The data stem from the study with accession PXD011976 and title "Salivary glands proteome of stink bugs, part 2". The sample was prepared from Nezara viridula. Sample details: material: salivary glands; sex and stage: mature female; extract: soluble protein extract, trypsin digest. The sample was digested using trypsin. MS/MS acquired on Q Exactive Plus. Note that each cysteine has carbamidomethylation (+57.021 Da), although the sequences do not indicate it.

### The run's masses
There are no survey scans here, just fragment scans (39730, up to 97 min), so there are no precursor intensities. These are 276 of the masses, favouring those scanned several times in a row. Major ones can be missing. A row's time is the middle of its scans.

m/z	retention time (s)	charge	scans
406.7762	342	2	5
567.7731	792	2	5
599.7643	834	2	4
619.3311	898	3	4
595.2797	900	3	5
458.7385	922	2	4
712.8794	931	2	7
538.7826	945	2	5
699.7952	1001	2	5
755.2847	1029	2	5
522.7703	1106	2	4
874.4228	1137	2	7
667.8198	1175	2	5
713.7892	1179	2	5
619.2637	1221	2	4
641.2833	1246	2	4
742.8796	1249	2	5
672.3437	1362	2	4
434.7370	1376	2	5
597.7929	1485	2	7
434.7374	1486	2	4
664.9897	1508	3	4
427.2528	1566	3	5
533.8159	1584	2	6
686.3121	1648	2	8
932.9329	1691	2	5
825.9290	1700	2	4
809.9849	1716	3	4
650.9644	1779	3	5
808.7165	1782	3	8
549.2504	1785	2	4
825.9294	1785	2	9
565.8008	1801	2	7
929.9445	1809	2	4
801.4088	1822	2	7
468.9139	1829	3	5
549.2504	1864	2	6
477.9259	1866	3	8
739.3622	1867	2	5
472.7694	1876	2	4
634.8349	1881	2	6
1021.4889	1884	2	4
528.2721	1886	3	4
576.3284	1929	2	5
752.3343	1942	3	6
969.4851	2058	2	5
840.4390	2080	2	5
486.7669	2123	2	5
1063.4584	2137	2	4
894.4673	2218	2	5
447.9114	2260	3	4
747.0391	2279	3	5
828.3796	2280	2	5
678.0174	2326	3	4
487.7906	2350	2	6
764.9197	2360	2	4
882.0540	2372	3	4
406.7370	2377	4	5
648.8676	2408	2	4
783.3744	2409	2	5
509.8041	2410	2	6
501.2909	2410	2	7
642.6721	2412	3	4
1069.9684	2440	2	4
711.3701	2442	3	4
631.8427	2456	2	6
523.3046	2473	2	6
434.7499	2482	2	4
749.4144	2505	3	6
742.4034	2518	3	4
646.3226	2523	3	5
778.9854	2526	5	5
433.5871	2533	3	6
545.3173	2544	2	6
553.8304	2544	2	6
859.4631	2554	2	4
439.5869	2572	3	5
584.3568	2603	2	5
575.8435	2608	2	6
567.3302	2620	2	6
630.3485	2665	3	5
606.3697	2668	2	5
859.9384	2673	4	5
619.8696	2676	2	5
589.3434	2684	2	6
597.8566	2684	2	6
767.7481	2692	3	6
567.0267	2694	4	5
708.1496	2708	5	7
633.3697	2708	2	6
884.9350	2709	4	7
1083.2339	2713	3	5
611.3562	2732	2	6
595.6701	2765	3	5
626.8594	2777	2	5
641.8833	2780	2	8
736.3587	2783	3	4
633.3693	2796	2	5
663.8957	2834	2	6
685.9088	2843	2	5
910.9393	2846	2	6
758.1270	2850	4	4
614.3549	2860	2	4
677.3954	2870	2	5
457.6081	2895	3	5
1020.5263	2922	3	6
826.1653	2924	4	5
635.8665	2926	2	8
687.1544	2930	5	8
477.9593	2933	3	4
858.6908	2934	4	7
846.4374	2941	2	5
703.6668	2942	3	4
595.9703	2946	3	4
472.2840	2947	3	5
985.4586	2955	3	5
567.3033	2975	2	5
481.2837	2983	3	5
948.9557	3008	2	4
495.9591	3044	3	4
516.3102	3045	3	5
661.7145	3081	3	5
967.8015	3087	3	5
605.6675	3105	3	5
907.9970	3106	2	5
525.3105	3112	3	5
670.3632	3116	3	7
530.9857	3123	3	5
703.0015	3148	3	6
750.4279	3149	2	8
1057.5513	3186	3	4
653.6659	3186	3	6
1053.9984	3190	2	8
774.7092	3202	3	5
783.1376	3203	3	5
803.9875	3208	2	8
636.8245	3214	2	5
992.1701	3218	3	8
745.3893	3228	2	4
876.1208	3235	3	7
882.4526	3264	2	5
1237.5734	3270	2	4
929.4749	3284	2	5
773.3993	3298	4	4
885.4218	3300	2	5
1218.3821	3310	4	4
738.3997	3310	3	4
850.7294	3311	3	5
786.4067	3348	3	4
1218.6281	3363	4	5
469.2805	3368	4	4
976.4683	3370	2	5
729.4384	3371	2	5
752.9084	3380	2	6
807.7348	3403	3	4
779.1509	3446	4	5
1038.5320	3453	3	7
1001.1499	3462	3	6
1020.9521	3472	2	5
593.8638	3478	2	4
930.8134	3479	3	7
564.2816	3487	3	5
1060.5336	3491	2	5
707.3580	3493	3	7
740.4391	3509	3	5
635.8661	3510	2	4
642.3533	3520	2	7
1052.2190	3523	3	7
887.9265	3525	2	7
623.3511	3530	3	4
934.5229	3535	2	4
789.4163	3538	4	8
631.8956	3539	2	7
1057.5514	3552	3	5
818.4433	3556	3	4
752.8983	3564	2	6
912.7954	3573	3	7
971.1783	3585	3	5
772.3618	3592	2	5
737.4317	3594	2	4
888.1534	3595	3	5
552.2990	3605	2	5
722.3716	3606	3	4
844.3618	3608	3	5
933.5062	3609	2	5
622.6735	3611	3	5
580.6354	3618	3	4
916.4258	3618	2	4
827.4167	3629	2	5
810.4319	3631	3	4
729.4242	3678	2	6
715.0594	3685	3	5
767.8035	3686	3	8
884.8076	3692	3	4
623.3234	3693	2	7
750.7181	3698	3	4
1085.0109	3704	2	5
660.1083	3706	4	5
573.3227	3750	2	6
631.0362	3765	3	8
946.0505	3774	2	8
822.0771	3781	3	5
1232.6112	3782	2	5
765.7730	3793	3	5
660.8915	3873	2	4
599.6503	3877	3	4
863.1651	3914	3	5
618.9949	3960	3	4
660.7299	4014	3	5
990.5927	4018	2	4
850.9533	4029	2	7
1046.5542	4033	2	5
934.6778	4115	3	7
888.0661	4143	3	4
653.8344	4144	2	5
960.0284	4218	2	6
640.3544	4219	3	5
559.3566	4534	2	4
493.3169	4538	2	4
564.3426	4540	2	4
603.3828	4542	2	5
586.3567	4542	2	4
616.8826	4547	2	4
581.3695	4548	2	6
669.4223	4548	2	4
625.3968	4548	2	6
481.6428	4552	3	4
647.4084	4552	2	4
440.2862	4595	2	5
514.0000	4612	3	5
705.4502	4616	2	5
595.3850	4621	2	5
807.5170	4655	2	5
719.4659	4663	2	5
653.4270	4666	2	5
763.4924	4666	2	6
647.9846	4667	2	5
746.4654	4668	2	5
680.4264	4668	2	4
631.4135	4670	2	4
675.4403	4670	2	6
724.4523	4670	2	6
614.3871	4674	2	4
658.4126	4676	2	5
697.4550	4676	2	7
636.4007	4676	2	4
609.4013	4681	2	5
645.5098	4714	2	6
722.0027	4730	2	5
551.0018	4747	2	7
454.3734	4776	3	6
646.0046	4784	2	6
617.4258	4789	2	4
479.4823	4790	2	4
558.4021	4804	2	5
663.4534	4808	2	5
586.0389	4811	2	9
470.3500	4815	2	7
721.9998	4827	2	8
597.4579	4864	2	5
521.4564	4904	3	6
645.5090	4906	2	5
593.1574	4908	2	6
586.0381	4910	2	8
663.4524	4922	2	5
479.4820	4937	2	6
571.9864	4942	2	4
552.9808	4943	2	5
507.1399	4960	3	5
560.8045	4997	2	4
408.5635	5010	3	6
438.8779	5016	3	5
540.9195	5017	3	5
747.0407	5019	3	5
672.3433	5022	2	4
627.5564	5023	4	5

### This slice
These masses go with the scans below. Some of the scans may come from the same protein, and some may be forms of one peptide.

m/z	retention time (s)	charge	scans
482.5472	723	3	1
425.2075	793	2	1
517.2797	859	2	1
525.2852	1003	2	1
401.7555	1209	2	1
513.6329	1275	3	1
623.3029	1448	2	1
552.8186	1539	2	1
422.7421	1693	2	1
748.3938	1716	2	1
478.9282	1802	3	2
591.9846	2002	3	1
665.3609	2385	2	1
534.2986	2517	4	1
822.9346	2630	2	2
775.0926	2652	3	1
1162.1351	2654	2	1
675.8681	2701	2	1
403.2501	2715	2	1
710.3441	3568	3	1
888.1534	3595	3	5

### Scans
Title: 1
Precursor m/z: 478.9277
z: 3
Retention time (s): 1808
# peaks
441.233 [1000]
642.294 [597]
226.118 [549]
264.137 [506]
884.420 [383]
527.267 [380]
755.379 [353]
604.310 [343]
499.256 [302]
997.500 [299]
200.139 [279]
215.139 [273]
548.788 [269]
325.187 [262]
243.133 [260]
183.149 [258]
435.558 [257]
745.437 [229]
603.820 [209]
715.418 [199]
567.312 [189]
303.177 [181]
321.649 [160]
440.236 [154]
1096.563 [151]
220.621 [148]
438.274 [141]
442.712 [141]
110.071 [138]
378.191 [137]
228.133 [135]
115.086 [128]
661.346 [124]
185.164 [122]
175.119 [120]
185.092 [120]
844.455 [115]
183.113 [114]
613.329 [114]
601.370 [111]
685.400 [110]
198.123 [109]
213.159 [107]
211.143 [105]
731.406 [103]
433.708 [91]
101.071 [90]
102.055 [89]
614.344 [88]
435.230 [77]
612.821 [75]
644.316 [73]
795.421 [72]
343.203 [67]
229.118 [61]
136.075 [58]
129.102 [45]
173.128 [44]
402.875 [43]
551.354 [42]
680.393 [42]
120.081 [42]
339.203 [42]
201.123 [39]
Suggested sequence: LPQVLEIDSHQR, 0.99
Peaks accounted for: immonium Q at 101.071; immonium E at 102.055; immonium H at 110.071; y1+ at 175.119; a2+ at 183.149; int(VL-CO) at 185.164; int(PQ-CO) at 198.123; int(QV-CO) at 200.139; int(ID-CO) at 201.123; b2+ at 211.143; int(VL) at 213.159; int(LE-CO) at 215.139; y3++ at 220.621; int(PQ) at 226.118; int(QV) at 228.133; int(ID) at 229.118; int(LE) at 243.133; y4++ at 264.137; y2+ at 303.177; y5++ at 321.649; int(PQV) at 325.187; b3+ at 339.203; y6++ at 378.191; y7-H2O++ at 433.708; b4+ at 438.274; y3+ at 440.236; y11+++ at 441.233; y7++ at 442.712; y8++ at 499.256; y4+ at 527.267; y9++ at 548.788; b5+ at 551.354; int(PQVLE) at 567.312; y10-H2O++ at 603.820; y10-NH3++ at 604.310; y10++ at 612.821; y5+ at 642.294; y11++ at 661.346; b6+ at 680.393; y6+ at 755.379; y7+ at 884.420; y8+ at 997.500; y9+ at 1096.563

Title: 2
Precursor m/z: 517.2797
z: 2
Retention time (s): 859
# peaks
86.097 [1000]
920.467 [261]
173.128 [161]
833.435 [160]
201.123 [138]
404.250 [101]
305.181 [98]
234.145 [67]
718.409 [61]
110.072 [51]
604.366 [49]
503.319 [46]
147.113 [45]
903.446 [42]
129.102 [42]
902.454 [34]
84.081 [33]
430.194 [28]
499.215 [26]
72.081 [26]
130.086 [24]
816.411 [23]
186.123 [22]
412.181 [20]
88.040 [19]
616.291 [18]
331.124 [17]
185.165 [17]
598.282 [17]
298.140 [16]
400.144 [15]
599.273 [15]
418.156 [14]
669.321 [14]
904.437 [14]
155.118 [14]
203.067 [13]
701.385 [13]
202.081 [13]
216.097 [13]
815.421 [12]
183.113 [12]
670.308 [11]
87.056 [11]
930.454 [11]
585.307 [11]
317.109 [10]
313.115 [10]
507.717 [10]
Suggested sequence: ISDNTVVASK, 0.99
Peaks accounted for: immonium V at 72.081; immonium K-NH3 at 84.081; immonium L/I at 86.097; immonium N at 87.056; immonium D at 88.040; y1-H2O+ at 129.102; y1-NH3+ at 130.086; y1+ at 147.113; a2+ at 173.128; b2-H2O+ at 183.113; b2+ at 201.123; int(SD) at 203.067; int(NT) at 216.097; y2+ at 234.145; b3-H2O+ at 298.140; y3+ at 305.181; int(DNT-H2O) at 313.115; int(SDN) at 317.109; int(DNT) at 331.124; y4+ at 404.250; b4-H2O+ at 412.181; int(SDNT) at 418.156; b4+ at 430.194; y5+ at 503.319; y6+ at 604.366; y7-NH3+ at 701.385; y7+ at 718.409; y8-H2O+ at 815.421; y8-NH3+ at 816.411; y8+ at 833.435; y9-H2O+ at 902.454; y9-NH3+ at 903.446; y9+ at 920.467

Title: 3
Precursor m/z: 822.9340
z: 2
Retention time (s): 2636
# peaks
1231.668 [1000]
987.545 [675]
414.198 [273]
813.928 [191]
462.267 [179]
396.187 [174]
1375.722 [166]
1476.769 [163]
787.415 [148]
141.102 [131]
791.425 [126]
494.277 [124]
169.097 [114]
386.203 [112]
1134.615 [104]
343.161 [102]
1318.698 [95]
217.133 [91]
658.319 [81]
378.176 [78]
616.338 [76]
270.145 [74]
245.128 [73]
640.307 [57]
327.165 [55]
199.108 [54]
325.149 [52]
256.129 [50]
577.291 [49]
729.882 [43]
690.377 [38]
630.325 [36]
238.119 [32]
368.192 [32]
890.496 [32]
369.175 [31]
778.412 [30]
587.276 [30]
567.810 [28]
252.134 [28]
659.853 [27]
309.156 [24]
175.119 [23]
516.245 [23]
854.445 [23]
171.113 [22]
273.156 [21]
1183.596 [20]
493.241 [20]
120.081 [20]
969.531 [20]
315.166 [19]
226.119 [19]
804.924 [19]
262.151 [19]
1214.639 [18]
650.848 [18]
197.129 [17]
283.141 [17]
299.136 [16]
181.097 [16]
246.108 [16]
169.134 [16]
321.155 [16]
Suggested sequence: APTGSPFPVTLDSLSR, 0.99
Peaks accounted for: immonium F at 120.081; a2+ at 141.102; b2+ at 169.097; int(PV-CO) at 169.134; int(PT-CO) at 171.113; y1+ at 175.119; int(PT-H2O) at 181.097; int(PV) at 197.129; int(PT) at 199.108; int(PF-CO) at 217.133; int(PTG-H2O) at 238.119; int(PF) at 245.128; int(TGS) at 246.108; b3-H2O+ at 252.134; int(PTG) at 256.129; y2+ at 262.151; b3+ at 270.145; b4-H2O+ at 309.156; b4+ at 327.165; int(PTGS) at 343.161; a5+ at 386.203; b5-H2O+ at 396.187; b5+ at 414.198; y4+ at 462.267; b6-H2O+ at 493.241; y9++ at 494.277; y10++ at 567.810; y5+ at 577.291; y11++ at 616.338; a7+ at 630.325; b7-H2O+ at 640.307; y12-H2O++ at 650.848; b7+ at 658.319; y12++ at 659.853; y6+ at 690.377; y14-H2O++ at 729.882; y15-H2O++ at 778.412; y15++ at 787.415; y7+ at 791.425; prec-H2O++ at 813.928; b9+ at 854.445; y8+ at 890.496; y9-H2O+ at 969.531; y9+ at 987.545; y10+ at 1134.615; b12+ at 1183.596; y11-NH3+ at 1214.639; y11+ at 1231.668; y12+ at 1318.698; y13+ at 1375.722; y14+ at 1476.769

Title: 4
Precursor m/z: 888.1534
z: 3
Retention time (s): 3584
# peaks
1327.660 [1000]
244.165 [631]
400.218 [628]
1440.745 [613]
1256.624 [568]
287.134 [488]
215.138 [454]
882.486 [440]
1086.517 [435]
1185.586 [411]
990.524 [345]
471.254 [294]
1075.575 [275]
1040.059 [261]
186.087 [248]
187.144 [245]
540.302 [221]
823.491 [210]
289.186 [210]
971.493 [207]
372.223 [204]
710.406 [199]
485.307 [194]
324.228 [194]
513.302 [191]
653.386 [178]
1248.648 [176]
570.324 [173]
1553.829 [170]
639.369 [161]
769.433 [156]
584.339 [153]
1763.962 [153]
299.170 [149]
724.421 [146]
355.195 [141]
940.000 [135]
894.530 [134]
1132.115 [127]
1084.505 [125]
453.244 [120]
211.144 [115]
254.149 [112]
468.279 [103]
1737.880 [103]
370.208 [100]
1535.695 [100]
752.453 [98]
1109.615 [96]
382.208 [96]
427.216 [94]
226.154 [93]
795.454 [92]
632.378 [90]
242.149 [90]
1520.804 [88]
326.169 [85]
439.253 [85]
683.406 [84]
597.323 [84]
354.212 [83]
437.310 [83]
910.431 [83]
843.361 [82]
Suggested sequence: ITGQLAVTDPLLIAAVDSDHFLQPK, 0.99
Peaks accounted for: int(GQ) at 186.087; a2+ at 187.144; int(PL) at 211.144; b2+ at 215.138; y2-H2O+ at 226.154; int(QL) at 242.149; y2+ at 244.165; b3-H2O+ at 254.149; int(TGQ) at 287.134; int(GQL) at 299.170; int(PLL) at 324.228; int(DPL) at 326.169; y3-H2O+ at 354.212; y3-NH3+ at 355.195; int(GQLA) at 370.208; y3+ at 372.223; b4-H2O+ at 382.208; b4+ at 400.218; int(TDPL) at 427.216; int(PLLI) at 437.310; int(DPLL) at 439.253; y4-NH3+ at 468.279; y4+ at 485.307; b5+ at 513.302; b6+ at 584.339; y5+ at 632.378; b7+ at 683.406; y6+ at 769.433; y16++ at 882.486; y17++ at 940.000; y8+ at 971.493; y18++ at 990.524; y19++ at 1040.059; y20++ at 1075.575; y9+ at 1086.517; b11+ at 1109.615; y21++ at 1132.115; y10+ at 1185.586; y11+ at 1256.624; y12+ at 1327.660; y13+ at 1440.745; y14+ at 1553.829; y16+ at 1763.962

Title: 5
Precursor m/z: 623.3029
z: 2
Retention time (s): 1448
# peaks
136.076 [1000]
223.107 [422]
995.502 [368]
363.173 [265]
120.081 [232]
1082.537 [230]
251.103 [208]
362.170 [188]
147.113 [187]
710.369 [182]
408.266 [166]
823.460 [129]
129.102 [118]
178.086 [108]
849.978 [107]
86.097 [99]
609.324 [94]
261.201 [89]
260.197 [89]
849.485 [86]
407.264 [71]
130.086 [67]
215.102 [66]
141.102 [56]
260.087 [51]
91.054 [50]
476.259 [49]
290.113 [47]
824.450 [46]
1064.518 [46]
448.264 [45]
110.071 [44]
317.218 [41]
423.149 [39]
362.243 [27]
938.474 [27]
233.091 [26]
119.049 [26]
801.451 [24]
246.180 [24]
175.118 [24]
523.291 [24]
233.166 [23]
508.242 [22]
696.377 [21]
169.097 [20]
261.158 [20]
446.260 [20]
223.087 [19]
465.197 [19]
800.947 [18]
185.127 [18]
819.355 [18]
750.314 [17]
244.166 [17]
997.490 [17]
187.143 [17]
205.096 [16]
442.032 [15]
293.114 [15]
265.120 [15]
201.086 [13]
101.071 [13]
Suggested sequence: YSGDLTYEAVK, 0.99
Peaks accounted for: immonium L/I at 86.097; y1-H2O+ at 129.102; y1-NH3+ at 130.086; immonium Y at 136.076; y1+ at 147.113; int(EA) at 201.086; a2+ at 223.107; b2-H2O+ at 233.091; y2+ at 246.180; b2+ at 251.103; int(SGD) at 260.087; int(TY) at 265.120; b3-H2O+ at 290.113; int(YE) at 293.114; y3+ at 317.218; b4+ at 423.149; y4+ at 446.260; int(TYEA) at 465.197; y5+ at 609.324; y6+ at 710.369; y7+ at 823.460; y8+ at 938.474; y9+ at 995.502; y10-H2O+ at 1064.518; y10+ at 1082.537

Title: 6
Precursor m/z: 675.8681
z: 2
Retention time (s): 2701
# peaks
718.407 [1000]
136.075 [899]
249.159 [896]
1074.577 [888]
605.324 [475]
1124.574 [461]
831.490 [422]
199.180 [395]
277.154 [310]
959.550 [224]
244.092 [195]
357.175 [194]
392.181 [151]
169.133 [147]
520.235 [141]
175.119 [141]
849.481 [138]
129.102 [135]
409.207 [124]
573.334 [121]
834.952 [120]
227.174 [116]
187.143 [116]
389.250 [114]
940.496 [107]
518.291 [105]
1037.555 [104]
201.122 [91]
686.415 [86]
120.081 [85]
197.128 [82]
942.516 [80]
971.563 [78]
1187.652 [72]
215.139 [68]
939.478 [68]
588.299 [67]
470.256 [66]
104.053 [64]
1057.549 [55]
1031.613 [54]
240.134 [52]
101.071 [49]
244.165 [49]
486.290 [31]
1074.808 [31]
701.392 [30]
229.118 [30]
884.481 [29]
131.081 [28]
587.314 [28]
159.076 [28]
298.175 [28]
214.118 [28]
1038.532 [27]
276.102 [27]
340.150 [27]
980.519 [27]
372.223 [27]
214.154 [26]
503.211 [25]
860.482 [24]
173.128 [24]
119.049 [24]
Suggested sequence: YLDQILSETLR, 0.99
Peaks accounted for: immonium Q at 101.071; immonium Y at 136.075; int(LS-CO) at 173.128; y1+ at 175.119; int(TL-CO) at 187.143; int(TL-H2O) at 197.128; int(IL-CO) at 199.180; int(LS) at 201.122; int(TL) at 215.139; int(IL) at 227.174; int(LD) at 229.118; int(DQ) at 244.092; a2+ at 249.159; b2+ at 277.154; int(LDQ) at 357.175; y3-NH3+ at 372.223; y3+ at 389.250; b3+ at 392.181; b4-NH3+ at 503.211; y4+ at 518.291; b4+ at 520.235; y5-H2O+ at 587.314; y5-NH3+ at 588.299; y5+ at 605.324; y6+ at 718.407; y7+ at 831.490; y8-NH3+ at 942.516; y8+ at 959.550; y9-NH3+ at 1057.549; y9+ at 1074.577; y10+ at 1187.652

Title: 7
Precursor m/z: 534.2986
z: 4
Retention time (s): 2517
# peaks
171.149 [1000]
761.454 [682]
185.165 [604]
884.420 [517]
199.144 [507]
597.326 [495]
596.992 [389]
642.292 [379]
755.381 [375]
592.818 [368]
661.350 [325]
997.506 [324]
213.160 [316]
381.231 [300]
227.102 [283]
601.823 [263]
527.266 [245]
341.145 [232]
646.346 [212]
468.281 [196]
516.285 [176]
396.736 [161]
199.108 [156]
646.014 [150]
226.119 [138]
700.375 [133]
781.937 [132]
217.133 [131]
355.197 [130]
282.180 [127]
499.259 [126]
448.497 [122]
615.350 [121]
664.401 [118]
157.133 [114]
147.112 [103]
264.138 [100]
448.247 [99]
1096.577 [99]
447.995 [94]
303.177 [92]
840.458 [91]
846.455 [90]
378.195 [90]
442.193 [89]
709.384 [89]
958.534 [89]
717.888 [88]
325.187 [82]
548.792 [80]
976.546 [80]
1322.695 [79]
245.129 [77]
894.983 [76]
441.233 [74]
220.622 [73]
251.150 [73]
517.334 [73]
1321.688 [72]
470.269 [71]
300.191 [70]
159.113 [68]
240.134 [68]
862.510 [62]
Compared with scan 1, this peptide measures about 699.40 Da heavier. The peaks in common include scan 1's y6++, y7+, y8+, y8++, y9+, y9++, y11++ and y11+++.
Suggested sequence: VVFPEKLPQVLEIDSHQR, 0.99
Peaks accounted for: a2+ at 171.149; int(VL-CO) at 185.165; int(PE-CO) at 199.108; b2+ at 199.144; int(VL) at 213.160; int(FP-CO) at 217.133; y3++ at 220.622; int(PQ) at 226.119; int(PE) at 227.102; int(FP) at 245.129; y4++ at 264.138; y2+ at 303.177; int(PQV) at 325.187; int(PEK) at 355.197; y6++ at 378.195; y11+++ at 441.233; y15++++ at 447.995; y15++++ 13C at 448.247; y15++++ 13C2 at 448.497; int(PEKL) at 468.281; y8++ at 499.259; y4+ at 527.266; y9++ at 548.792; y15+++ at 596.992; y15+++ 13C at 597.326; y5+ at 642.292; y16+++ at 646.014; y16+++ 13C at 646.346; y11++ at 661.350; y12-NH3++ at 709.384; y12++ at 717.888; y6+ at 755.381; y13++ at 781.937; y14++ at 846.455; y7+ at 884.420; y15++ at 894.983; y8+ at 997.506; y9+ at 1096.577; y11+ at 1321.688; y11+ 13C at 1322.695

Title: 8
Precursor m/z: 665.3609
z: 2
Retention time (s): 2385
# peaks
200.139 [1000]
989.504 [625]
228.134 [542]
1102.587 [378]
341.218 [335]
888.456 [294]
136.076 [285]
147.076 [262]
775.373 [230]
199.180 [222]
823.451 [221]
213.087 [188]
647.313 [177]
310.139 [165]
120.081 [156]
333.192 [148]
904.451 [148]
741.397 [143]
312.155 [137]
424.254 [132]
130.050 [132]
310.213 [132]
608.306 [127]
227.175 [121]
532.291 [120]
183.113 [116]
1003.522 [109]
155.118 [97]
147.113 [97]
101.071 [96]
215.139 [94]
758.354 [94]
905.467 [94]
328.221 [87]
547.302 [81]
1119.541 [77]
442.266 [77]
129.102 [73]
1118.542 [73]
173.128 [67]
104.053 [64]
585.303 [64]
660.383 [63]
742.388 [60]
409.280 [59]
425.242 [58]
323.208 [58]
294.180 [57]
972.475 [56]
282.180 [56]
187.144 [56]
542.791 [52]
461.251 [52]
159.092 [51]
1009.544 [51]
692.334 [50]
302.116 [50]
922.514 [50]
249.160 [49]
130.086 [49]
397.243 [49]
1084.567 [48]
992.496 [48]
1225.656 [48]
Suggested sequence: NLLTLQDAQWK, 0.99
Peaks accounted for: immonium Q at 101.071; y1-H2O+ at 129.102; y1-NH3+ at 130.086; y1+ at 147.113; immonium W at 159.092; int(LT-CO) at 187.144; int(LL-CO) at 199.180; a2+ at 200.139; int(LT) at 215.139; int(LL) at 227.175; b2+ at 228.134; int(LLT-H2O) at 310.213; b3-H2O+ at 323.208; int(LLT) at 328.221; y2+ at 333.192; b3+ at 341.218; b4-H2O+ at 424.254; b4-NH3+ at 425.242; b4+ at 442.266; y3+ at 461.251; y4+ at 532.291; y9-H2O++ at 542.791; y5+ at 647.313; y6-NH3+ at 758.354; y6+ at 775.373; y7+ at 888.456; y8-NH3+ at 972.475; y8+ at 989.504; y9+ at 1102.587
Probable second peptide in the scan: IPDVYGVYQFK, charge 2, m/z 664.85; its peaks: y2+ at 294.180; y4+ at 585.303; y6+ at 741.397; y7+ at 904.451; y8+ at 1003.522

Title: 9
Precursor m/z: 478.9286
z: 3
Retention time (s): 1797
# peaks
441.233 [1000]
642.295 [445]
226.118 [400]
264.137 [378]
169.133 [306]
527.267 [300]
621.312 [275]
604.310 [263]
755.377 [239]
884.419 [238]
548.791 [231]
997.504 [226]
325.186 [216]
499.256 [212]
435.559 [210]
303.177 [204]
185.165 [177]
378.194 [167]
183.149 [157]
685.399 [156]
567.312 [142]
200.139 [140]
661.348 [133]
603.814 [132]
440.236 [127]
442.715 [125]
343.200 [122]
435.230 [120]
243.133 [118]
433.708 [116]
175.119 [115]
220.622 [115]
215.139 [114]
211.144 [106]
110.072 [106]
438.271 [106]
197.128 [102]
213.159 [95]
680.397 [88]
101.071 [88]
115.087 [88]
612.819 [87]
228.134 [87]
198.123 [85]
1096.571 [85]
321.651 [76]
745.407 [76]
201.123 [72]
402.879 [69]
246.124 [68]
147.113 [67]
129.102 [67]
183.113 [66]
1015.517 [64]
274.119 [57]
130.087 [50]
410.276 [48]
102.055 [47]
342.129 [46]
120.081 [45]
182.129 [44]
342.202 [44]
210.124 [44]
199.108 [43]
Same precursor as scan 1 and at about the same time. The peaks in common include that scan's y7++, y8+, y8++, y9+, y9++, y10++, y11++ and y11+++.
Suggested sequence: LPQVLEIDSHQR, 0.99
Peaks accounted for: immonium Q at 101.071; immonium E at 102.055; immonium H at 110.072; y1+ at 175.119; a2+ at 183.149; int(VL-CO) at 185.165; int(PQ-CO) at 198.123; int(QV-CO) at 200.139; b2+ at 211.144; int(VL) at 213.159; int(LE-CO) at 215.139; y3++ at 220.622; int(PQ) at 226.118; int(QV) at 228.134; int(LE) at 243.133; y4++ at 264.137; y2+ at 303.177; y5++ at 321.651; int(PQV) at 325.186; int(VLE) at 342.202; y6++ at 378.194; a4+ at 410.276; y7-H2O++ at 433.708; b4+ at 438.271; y3+ at 440.236; y11+++ at 441.233; y7++ at 442.715; y8++ at 499.256; y4+ at 527.267; y9++ at 548.791; int(PQVLE) at 567.312; y10-H2O++ at 603.814; y10-NH3++ at 604.310; y10++ at 612.819; y5+ at 642.295; y11++ at 661.348; b6+ at 680.397; y6+ at 755.377; y7+ at 884.419; y8+ at 997.504; y9+ at 1096.571

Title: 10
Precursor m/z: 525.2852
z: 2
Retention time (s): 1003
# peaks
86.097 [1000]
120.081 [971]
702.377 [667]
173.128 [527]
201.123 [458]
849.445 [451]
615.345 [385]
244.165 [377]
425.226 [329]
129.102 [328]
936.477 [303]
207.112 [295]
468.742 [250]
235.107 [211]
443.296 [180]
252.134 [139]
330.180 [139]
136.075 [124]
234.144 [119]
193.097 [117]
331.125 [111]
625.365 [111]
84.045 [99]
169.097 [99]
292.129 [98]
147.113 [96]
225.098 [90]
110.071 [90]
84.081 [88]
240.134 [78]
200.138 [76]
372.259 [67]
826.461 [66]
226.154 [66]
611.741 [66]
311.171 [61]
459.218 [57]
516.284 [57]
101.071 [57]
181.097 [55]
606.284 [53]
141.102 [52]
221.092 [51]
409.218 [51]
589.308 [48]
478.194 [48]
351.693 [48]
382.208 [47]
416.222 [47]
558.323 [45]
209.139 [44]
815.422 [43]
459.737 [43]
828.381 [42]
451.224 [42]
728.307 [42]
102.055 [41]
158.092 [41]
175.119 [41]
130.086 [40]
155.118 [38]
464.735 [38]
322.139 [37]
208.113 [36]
Suggested sequence: LSFSGDAKPK, 0.99
Peaks accounted for: immonium K-NH3 at 84.081; immonium L/I at 86.097; immonium F at 120.081; y1-H2O+ at 129.102; y1-NH3+ at 130.086; y1+ at 147.113; a2+ at 173.128; int(AK) at 200.138; b2+ at 201.123; int(SF-CO) at 207.112; y2-H2O+ at 226.154; int(SF) at 235.107; y2+ at 244.165; int(FSG) at 292.129; int(SFS) at 322.139; b3-H2O+ at 330.180; int(SGDA) at 331.125; y7++ at 351.693; y3+ at 372.259; y8-H2O++ at 416.222; y8++ at 425.226; y4+ at 443.296; y9-H2O++ at 459.737; y9++ at 468.742; prec-H2O++ at 516.284; y5+ at 558.323; y6+ at 615.345; y7+ at 702.377; y8+ at 849.445; y9+ at 936.477

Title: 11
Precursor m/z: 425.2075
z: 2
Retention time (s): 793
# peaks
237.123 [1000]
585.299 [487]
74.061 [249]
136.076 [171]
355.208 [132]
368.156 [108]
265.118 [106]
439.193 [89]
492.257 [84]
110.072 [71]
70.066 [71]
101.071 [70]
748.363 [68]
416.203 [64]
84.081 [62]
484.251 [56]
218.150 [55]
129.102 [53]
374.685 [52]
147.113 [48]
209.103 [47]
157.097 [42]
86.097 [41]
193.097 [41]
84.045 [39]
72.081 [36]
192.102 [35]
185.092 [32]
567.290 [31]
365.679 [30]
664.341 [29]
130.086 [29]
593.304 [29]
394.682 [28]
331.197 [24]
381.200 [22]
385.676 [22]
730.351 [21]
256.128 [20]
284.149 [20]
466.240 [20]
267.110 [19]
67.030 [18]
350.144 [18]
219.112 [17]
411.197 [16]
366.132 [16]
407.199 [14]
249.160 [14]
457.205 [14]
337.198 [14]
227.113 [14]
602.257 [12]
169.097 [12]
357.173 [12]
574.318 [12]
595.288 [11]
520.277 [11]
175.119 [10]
Suggested sequence: TEHTYAK, 0.55
Peaks accounted for: a1+ at 74.061; immonium E-H2O at 84.045; immonium K-NH3 at 84.081; immonium H at 110.072; y1-H2O+ at 129.102; y1-NH3+ at 130.086; immonium Y at 136.076; y1+ at 147.113; y2+ at 218.150; b3-H2O+ at 350.144; y6-H2O++ at 365.679; b3+ at 368.156; y6++ at 374.685; prec-H2O++ at 416.203; y6-H2O+ at 730.351; y6+ at 748.363

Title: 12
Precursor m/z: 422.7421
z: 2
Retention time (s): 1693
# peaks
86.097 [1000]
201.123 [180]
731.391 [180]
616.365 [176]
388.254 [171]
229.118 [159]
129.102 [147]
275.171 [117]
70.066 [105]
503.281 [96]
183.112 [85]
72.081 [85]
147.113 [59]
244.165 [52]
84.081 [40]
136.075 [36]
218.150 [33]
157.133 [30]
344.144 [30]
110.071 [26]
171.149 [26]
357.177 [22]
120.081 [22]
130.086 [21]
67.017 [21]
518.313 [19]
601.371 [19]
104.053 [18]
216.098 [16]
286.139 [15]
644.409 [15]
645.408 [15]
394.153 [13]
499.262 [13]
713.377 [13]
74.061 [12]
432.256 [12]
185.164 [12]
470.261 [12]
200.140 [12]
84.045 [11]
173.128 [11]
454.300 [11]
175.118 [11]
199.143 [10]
Suggested sequence: LDLDIGAK, 0.99
Peaks accounted for: immonium K-NH3 at 84.081; immonium L/I at 86.097; y1-H2O+ at 129.102; y1-NH3+ at 130.086; y1+ at 147.113; y2-H2O+ at 200.140; a2+ at 201.123; y2+ at 218.150; b2+ at 229.118; y3+ at 275.171; int(DIG) at 286.139; int(DLD) at 344.144; int(DIGA) at 357.177; y4+ at 388.254; y5+ at 503.281; y6+ at 616.365; y7-H2O+ at 713.377; y7+ at 731.391

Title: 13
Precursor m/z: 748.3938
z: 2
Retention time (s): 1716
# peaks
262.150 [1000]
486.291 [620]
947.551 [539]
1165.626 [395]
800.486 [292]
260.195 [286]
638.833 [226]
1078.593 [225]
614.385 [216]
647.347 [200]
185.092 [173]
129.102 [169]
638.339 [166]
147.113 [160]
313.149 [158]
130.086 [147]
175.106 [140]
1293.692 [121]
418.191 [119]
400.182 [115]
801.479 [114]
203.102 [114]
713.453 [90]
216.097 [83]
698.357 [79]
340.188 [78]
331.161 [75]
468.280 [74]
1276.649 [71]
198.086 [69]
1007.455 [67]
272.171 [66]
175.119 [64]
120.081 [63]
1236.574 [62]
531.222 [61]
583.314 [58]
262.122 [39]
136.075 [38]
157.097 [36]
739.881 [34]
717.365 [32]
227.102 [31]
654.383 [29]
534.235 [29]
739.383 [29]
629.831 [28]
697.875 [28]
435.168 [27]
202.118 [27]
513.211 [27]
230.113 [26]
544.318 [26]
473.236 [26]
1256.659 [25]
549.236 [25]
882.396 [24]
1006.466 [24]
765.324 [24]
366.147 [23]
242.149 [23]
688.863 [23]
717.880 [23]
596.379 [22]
Suggested sequence: TTQSMFSVKPEIK, 0.99
Peaks accounted for: immonium F at 120.081; y1-H2O+ at 129.102; y1-NH3+ at 130.086; y1+ at 147.113; a2+ at 175.106; b2-H2O+ at 185.092; int(QS-H2O) at 198.086; int(TQ-CO) at 202.118; b2+ at 203.102; int(QS) at 216.097; int(PE) at 227.102; int(TQ) at 230.113; y2+ at 260.195; b3-H2O+ at 313.149; b3+ at 331.161; int(PEI) at 340.188; int(SMF) at 366.147; b4-H2O+ at 400.182; b4+ at 418.191; y4-H2O+ at 468.280; y4+ at 486.291; b5-H2O+ at 531.222; b5+ at 549.236; y10++ at 583.314; y5-H2O+ at 596.379; y5+ at 614.385; y11-H2O++ at 638.339; y11-NH3++ at 638.833; y11++ at 647.347; y12-H2O++ at 688.863; y12++ at 697.875; y6+ at 713.453; prec-H2O++ at 739.383; prec-NH3++ at 739.881; b7-H2O+ at 765.324; y7+ at 800.486; b8+ at 882.396; y8+ at 947.551; y9+ at 1078.593; y10+ at 1165.626; b11+ at 1236.574; y11-NH3+ at 1276.649; y11+ at 1293.692

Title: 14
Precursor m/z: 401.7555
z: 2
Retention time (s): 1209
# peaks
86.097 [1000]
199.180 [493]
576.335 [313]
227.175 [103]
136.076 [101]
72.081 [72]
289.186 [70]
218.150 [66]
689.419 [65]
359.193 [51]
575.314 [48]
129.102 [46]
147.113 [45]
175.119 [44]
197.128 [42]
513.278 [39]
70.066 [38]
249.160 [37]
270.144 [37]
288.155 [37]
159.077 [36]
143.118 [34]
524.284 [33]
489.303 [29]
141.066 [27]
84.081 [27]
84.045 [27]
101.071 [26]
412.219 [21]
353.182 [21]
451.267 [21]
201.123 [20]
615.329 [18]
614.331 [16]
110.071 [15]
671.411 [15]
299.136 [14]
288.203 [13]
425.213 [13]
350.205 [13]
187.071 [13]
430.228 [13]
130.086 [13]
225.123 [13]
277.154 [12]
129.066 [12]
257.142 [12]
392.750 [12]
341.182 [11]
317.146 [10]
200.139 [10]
Suggested sequence: LLSSIAAK, 0.99
Peaks accounted for: immonium K-NH3 at 84.081; immonium L/I at 86.097; y1-H2O+ at 129.102; y1-NH3+ at 130.086; y1+ at 147.113; a2+ at 199.180; y2-H2O+ at 200.139; y2-NH3+ at 201.123; y2+ at 218.150; b2+ at 227.175; int(LSS-H2O) at 270.144; int(LSS) at 288.155; y3+ at 289.186; int(SSIA) at 359.193; prec-H2O++ at 392.750; y5+ at 489.303; y6+ at 576.335; y7-H2O+ at 671.411; y7+ at 689.419

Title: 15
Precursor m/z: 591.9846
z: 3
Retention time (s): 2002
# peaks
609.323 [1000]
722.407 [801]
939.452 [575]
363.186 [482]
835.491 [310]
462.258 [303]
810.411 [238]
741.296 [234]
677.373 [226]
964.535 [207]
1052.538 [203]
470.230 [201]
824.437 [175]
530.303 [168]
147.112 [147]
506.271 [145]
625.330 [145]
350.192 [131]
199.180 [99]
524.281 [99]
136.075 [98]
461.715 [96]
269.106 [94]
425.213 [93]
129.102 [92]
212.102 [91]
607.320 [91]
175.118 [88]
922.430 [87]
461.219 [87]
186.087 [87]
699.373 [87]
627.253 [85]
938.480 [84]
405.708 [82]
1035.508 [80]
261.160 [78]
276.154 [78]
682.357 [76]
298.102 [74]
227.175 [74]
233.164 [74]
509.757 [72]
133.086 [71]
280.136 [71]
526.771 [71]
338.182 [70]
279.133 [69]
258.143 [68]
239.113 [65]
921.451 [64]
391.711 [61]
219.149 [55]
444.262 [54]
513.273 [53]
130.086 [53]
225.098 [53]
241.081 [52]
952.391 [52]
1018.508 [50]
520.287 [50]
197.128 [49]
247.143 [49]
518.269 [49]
Suggested sequence: LSHSVTGQELIFVSEK, 0.99
Peaks accounted for: y1-H2O+ at 129.102; y1-NH3+ at 130.086; y1+ at 147.112; int(GQ) at 186.087; int(LI-CO) at 199.180; int(FV-CO) at 219.149; int(SH) at 225.098; int(LI) at 227.175; int(IF-CO) at 233.164; int(FV) at 247.143; y2-H2O+ at 258.143; int(IF) at 261.160; y2+ at 276.154; b3+ at 338.182; y3+ at 363.186; b8++ at 405.708; b4+ at 425.213; b9-H2O++ at 461.219; b9-NH3++ at 461.715; y4+ at 462.258; b9++ at 470.230; b5-H2O+ at 506.271; b5+ at 524.281; b10++ at 526.771; b6-H2O+ at 607.320; y5+ at 609.323; b6+ at 625.330; b7+ at 682.357; y6+ at 722.407; b8+ at 810.411; y7+ at 835.491; b9-NH3+ at 922.430; b9+ at 939.452; y8+ at 964.535; b10-NH3+ at 1035.508; b10+ at 1052.538
Probable second peptide in the scan: HMQTENPNFFNQLR, charge 3, m/z 592.61; its peaks: y1+ at 175.118; b2+ at 269.106; y4+ at 530.303; b5+ at 627.253; y5+ at 677.373; b6+ at 741.296; y6+ at 824.437; y7+ at 938.480; b8+ at 952.391

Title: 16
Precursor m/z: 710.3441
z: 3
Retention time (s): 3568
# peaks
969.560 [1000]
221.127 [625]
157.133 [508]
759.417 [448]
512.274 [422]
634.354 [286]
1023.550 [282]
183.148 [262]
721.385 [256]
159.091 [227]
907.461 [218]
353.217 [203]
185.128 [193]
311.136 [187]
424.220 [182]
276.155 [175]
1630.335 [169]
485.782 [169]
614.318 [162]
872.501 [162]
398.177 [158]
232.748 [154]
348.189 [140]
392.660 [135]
Suggested sequence: unassigned

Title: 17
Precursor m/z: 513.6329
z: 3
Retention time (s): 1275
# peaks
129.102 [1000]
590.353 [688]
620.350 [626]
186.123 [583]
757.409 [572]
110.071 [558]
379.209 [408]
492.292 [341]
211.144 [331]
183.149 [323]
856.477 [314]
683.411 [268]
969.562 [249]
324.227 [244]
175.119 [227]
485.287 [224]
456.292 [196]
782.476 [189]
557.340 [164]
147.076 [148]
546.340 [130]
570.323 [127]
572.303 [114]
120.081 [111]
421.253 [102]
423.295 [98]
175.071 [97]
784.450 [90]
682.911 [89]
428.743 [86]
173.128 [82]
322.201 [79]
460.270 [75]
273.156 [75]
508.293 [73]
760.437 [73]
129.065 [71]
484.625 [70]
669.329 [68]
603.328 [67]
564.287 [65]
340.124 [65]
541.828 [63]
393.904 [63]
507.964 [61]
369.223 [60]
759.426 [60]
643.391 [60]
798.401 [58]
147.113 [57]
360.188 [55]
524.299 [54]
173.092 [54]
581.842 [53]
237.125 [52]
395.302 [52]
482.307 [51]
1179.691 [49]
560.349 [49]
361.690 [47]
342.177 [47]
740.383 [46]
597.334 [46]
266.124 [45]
Suggested sequence: SSGKPIIVHQAFVR, 0.99
Peaks accounted for: immonium H at 110.071; immonium F at 120.081; a2+ at 147.076; b2+ at 175.071; y1+ at 175.119; int(PI-CO) at 183.149; int(GK) at 186.123; int(PI) at 211.144; int(HQ) at 266.124; int(SGK) at 273.156; int(PII) at 324.227; b4-H2O+ at 342.177; b4+ at 360.188; y6++ at 379.209; y3+ at 421.253; int(PIIV) at 423.295; y7++ at 428.743; b9++ at 460.270; y8++ at 485.287; y4+ at 492.292; b10++ at 524.299; y9++ at 541.828; b6+ at 570.323; y10-NH3++ at 581.842; y10++ at 590.353; y5-NH3+ at 603.328; y5+ at 620.350; y12++ at 682.911; b7+ at 683.411; y6-NH3+ at 740.383; y6+ at 757.409; b8+ at 782.476; y7+ at 856.477; y8+ at 969.562; y10+ at 1179.691

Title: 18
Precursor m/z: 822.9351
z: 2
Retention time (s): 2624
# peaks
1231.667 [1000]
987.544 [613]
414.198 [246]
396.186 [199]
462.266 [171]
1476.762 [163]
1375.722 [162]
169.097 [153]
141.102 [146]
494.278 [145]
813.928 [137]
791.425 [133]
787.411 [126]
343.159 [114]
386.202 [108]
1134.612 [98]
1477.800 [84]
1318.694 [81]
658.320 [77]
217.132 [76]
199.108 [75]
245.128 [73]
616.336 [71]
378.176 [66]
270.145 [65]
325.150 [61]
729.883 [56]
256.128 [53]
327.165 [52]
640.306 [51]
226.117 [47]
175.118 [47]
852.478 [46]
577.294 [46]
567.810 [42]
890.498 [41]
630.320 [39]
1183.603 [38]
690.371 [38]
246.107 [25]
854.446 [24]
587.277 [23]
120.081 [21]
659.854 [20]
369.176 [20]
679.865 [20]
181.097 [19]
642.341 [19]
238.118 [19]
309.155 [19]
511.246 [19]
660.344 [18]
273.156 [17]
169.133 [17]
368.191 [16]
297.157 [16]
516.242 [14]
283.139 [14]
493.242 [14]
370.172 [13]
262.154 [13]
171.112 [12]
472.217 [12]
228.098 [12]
The same precursor as scan 3 and at about the same time. The peaks in common include that scan's y10++, y11+, y11++, y12+, y12++, y13+, y14+ and y15++.
Suggested sequence: APTGSPFPVTLDSLSR, 0.99
Peaks accounted for: immonium F at 120.081; a2+ at 141.102; b2+ at 169.097; int(PT-CO) at 171.112; y1+ at 175.118; int(PT-H2O) at 181.097; int(PT) at 199.108; int(TGS-H2O) at 228.098; int(PTG-H2O) at 238.118; y2-NH3+ at 245.128; int(TGS) at 246.107; int(PTG) at 256.128; y2+ at 262.154; b3+ at 270.145; b4-H2O+ at 309.155; b4+ at 327.165; int(PTGS) at 343.159; a5+ at 386.202; b5-H2O+ at 396.186; b5+ at 414.198; y4+ at 462.266; b6-H2O+ at 493.242; y9++ at 494.278; b6+ at 511.246; y10++ at 567.810; y5+ at 577.294; int(PTGSPF) at 587.277; y11++ at 616.336; a7+ at 630.320; b7-H2O+ at 640.306; b7+ at 658.320; y12++ at 659.854; y6+ at 690.371; y14-H2O++ at 729.883; y15++ at 787.411; y7+ at 791.425; prec-H2O++ at 813.928; b9+ at 854.446; y8+ at 890.498; y9+ at 987.544; y10+ at 1134.612; b12+ at 1183.603; y11+ at 1231.667; y12+ at 1318.694; y13+ at 1375.722; y14+ at 1476.762

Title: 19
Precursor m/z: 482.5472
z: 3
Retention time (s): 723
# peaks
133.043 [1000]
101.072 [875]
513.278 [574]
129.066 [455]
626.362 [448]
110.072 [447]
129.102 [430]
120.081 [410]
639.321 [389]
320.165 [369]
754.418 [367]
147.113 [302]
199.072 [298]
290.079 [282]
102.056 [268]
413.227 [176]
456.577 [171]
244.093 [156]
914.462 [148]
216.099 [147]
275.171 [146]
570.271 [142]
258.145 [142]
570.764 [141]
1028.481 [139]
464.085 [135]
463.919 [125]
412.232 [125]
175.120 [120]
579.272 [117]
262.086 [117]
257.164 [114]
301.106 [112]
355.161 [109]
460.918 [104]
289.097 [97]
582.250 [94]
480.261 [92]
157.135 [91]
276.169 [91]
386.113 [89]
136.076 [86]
Suggested sequence: GACENCGAITHQK, 0.99
Peaks accounted for: a2+ at 101.072; immonium E at 102.056; immonium H at 110.072; b2+ at 129.066; y1-H2O+ at 129.102; immonium C(cam) at 133.043; y1+ at 147.113; int(EN-CO) at 216.099; int(EN) at 244.093; y2-NH3+ at 258.145; int(CE-CO) at 262.086; y2+ at 275.171; b3+ at 289.097; int(CE) at 290.079; y3+ at 412.232; y4+ at 513.278; y10-H2O++ at 570.271; y10-NH3++ at 570.764; y10++ at 579.272; y5+ at 626.362; y7+ at 754.418

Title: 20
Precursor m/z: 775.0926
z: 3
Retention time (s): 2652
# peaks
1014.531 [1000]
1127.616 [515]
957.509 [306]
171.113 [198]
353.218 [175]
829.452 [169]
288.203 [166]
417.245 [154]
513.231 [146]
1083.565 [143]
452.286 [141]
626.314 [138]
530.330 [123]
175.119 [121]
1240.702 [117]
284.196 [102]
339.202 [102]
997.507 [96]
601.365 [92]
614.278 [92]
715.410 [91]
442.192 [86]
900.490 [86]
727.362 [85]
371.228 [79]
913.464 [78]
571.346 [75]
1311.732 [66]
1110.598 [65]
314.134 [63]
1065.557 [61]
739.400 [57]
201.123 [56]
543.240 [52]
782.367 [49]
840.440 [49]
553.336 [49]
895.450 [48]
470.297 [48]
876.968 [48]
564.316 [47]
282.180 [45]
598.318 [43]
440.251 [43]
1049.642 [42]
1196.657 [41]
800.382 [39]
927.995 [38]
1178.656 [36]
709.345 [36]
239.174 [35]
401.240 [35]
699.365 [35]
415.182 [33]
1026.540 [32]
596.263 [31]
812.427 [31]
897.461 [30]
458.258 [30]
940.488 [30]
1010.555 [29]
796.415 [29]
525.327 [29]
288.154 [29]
Suggested sequence: AVISVTPTDQAIIGGANNAIEIR, 0.99
Peaks accounted for: b2+ at 171.113; y1+ at 175.119; int(IS) at 201.123; b3+ at 284.196; int(SVT) at 288.154; y2+ at 288.203; int(PTD) at 314.134; b4-H2O+ at 353.218; b4+ at 371.228; int(ISVT) at 401.240; int(TPTD) at 415.182; y3+ at 417.245; int(PTDQ) at 442.192; b5-H2O+ at 452.286; b5+ at 470.297; int(PTDQA) at 513.231; y4+ at 530.330; b6-H2O+ at 553.336; y11++ at 564.316; b6+ at 571.346; y5+ at 601.365; int(PTDQAI) at 626.314; y6+ at 715.410; y7-NH3+ at 812.427; y7+ at 829.452; y17++ at 876.968; y8+ at 900.490; y9-NH3+ at 940.488; y9+ at 957.509; y10-NH3+ at 997.507; y10+ at 1014.531; b11-H2O+ at 1065.557; b11+ at 1083.565; y11-NH3+ at 1110.598; y11+ at 1127.616; b12+ at 1196.657; y12+ at 1240.702; y13+ at 1311.732

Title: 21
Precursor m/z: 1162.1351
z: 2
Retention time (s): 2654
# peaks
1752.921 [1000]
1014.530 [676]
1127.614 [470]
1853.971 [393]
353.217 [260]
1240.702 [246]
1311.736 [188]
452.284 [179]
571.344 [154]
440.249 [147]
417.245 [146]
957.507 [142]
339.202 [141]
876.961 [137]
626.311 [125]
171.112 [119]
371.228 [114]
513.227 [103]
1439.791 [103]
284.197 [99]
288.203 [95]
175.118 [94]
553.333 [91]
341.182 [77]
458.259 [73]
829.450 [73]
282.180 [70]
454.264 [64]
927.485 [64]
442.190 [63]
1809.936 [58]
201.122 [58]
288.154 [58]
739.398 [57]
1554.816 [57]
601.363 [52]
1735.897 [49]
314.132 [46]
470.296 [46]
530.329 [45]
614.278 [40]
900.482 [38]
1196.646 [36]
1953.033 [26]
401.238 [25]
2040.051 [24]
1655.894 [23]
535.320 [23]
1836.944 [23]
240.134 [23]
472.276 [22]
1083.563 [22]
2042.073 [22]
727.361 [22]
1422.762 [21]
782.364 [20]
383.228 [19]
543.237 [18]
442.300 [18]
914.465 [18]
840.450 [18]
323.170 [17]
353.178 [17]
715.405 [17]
Same neutral mass as scan 20, at another charge and at about the same time. Shared peaks include scan 20's y7+, y8+, y9+, y10+, y11+, y12+, y13+ and y17++.
Suggested sequence: AVISVTPTDQAIIGGANNAIEIR, 0.99
Peaks accounted for: b2+ at 171.112; y1+ at 175.118; int(IS) at 201.122; b3+ at 284.197; int(SVT) at 288.154; y2+ at 288.203; int(PTD) at 314.132; b4-H2O+ at 353.217; b4+ at 371.228; int(ISVT) at 401.238; y3+ at 417.245; int(PTDQ) at 442.190; a5+ at 442.300; b5-H2O+ at 452.284; b5+ at 470.296; int(PTDQA) at 513.227; y4+ at 530.329; b6-H2O+ at 553.333; b6+ at 571.344; y5+ at 601.363; int(PTDQAI) at 626.311; y6+ at 715.405; y7+ at 829.450; y17++ at 876.961; y8+ at 900.482; y18++ at 927.485; y9+ at 957.507; y10+ at 1014.530; b11+ at 1083.563; y11+ at 1127.614; b12+ at 1196.646; y12+ at 1240.702; y13+ at 1311.736; y14-NH3+ at 1422.762; y14+ at 1439.791; y15+ at 1554.816; y17-NH3+ at 1735.897; y17+ at 1752.921; y18-NH3+ at 1836.944; y18+ at 1853.971; y19+ at 1953.033; y20+ at 2040.051

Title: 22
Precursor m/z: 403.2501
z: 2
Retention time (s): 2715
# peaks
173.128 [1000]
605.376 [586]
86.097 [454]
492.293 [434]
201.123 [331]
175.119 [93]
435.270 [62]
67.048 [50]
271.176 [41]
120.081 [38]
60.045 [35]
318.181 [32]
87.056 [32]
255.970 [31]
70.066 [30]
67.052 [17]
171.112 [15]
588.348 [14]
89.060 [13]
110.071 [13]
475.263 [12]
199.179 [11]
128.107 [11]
Suggested sequence: SLLGFLR, 0.98
Peaks accounted for: a1+ at 60.045; immonium L/I at 86.097; immonium F at 120.081; int(LG) at 171.112; a2+ at 173.128; y1+ at 175.119; b2+ at 201.123; y2-NH3+ at 271.176; int(LGF) at 318.181; y3+ at 435.270; y4-NH3+ at 475.263; y4+ at 492.293; y5-NH3+ at 588.348; y5+ at 605.376

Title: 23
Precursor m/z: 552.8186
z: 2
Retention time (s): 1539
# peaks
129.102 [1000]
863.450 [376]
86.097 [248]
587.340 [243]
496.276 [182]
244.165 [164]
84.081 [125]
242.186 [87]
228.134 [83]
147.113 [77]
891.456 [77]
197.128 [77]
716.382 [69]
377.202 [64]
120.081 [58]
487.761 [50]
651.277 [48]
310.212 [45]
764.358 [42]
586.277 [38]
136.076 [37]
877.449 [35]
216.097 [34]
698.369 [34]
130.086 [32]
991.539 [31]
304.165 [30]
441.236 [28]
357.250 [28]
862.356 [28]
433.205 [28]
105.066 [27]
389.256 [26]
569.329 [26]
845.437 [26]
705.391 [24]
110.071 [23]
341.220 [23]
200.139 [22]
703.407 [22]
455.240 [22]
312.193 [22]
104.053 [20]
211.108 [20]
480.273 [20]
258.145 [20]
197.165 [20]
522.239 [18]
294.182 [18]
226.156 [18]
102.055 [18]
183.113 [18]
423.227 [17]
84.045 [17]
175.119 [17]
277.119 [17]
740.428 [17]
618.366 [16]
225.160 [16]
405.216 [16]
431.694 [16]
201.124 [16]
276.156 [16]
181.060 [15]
Suggested sequence: IKFEPLTEK, 0.99
Peaks accounted for: immonium E-H2O at 84.045; immonium K-NH3 at 84.081; immonium L/I at 86.097; immonium E at 102.055; immonium F at 120.081; y1-H2O+ at 129.102; y1-NH3+ at 130.086; y1+ at 147.113; b2-NH3+ at 225.160; b2+ at 242.186; y2-H2O+ at 258.145; y2+ at 276.156; int(FE) at 277.119; int(PLT-H2O) at 294.182; int(PLT) at 312.193; y3+ at 377.202; b3+ at 389.256; int(KFE) at 405.216; y7-H2O++ at 423.227; int(EPLT) at 441.236; y8-NH3++ at 487.761; y8++ at 496.276; y5-H2O+ at 569.329; y5+ at 587.340; y6-H2O+ at 698.369; y6+ at 716.382; y7-H2O+ at 845.437; y7+ at 863.450; y8+ at 991.539

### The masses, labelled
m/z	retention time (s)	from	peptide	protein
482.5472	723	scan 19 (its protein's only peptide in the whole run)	GACENCGAITHQK	Pre-mRNA-splicing factor SLU7 (A0A9P0HAD2) (rests on one peptide)
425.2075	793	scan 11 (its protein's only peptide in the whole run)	TEHTYAK (uncertain)	Glucose-methanol-choline oxidoreductase N-terminal domain-containing protein (A0A9P0E5U8), if the peptide is right (rests on one peptide)
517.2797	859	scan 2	ISDNTVVASK	Dolichyl-diphosphooligosaccharide--protein glycosyltransferase subunit 2 (A0A9P0HLS2)
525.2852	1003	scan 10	LSFSGDAKPK	Dolichyl-diphosphooligosaccharide--protein glycosyltransferase subunit 2 (A0A9P0HLS2)
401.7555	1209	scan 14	LLSSIAAK	Dolichyl-diphosphooligosaccharide--protein glycosyltransferase subunit 2 (A0A9P0HLS2)
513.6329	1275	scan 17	SSGKPIIVHQAFVR	Dolichyl-diphosphooligosaccharide--protein glycosyltransferase subunit 2 (A0A9P0HLS2)
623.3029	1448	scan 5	YSGDLTYEAVK	Cytochrome P450 (A0A9P0HFK4)
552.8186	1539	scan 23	IKFEPLTEK	Dolichyl-diphosphooligosaccharide--protein glycosyltransferase subunit 2 (A0A9P0HLS2)
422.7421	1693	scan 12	LDLDIGAK	Dolichyl-diphosphooligosaccharide--protein glycosyltransferase subunit 2 (A0A9P0HLS2)
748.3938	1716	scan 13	TTQSMFSVKPEIK	Dolichyl-diphosphooligosaccharide--protein glycosyltransferase subunit 2 (A0A9P0HLS2)
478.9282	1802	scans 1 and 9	LPQVLEIDSHQR	Dolichyl-diphosphooligosaccharide--protein glycosyltransferase subunit 2 (A0A9P0HLS2)
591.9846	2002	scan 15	LSHSVTGQELIFVSEK	Dolichyl-diphosphooligosaccharide--protein glycosyltransferase subunit 2 (A0A9P0HLS2)
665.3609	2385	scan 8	NLLTLQDAQWK	Cytochrome P450 (A0A9P0HFK4)
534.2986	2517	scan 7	VVFPEKLPQVLEIDSHQR	Dolichyl-diphosphooligosaccharide--protein glycosyltransferase subunit 2 (A0A9P0HLS2)
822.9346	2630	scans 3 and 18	APTGSPFPVTLDSLSR	Dolichyl-diphosphooligosaccharide--protein glycosyltransferase subunit 2 (A0A9P0HLS2)
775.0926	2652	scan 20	AVISVTPTDQAIIGGANNAIEIR	Dolichyl-diphosphooligosaccharide--protein glycosyltransferase subunit 2 (A0A9P0HLS2)
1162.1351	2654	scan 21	AVISVTPTDQAIIGGANNAIEIR	Dolichyl-diphosphooligosaccharide--protein glycosyltransferase subunit 2 (A0A9P0HLS2)
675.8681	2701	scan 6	YLDQILSETLR	Cytochrome P450 (A0A9P0HFK4)
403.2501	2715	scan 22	SLLGFLR	Cytochrome P450 (A0A9P0HFK4)
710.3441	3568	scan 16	no label	-
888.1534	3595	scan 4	ITGQLAVTDPLLIAAVDSDHFLQPK	Dolichyl-diphosphooligosaccharide--protein glycosyltransferase subunit 2 (A0A9P0HLS2)

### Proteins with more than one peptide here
- Scans 1, 2, 3, 4, 7, 9, 10, 12, 13, 14, 15, 17, 18, 20, 21 and 23: 13 peptides of Dolichyl-diphosphooligosaccharide--protein glycosyltransferase subunit 2 (NEZAVI_LOCUS12781, A0A9P0HLS2). These scans cover residues 300-334, 352-399, 403-420, 431-460, 468-475, 510-532 and 625-632 of its 635 residues.
- Scans 5, 6, 8 and 22: 4 peptides of Cytochrome P450 (NEZAVI_LOCUS10242, A0A9P0HFK4). These scans cover residues 137-147, 238-244, 367-377 and 381-391 of its 523 residues.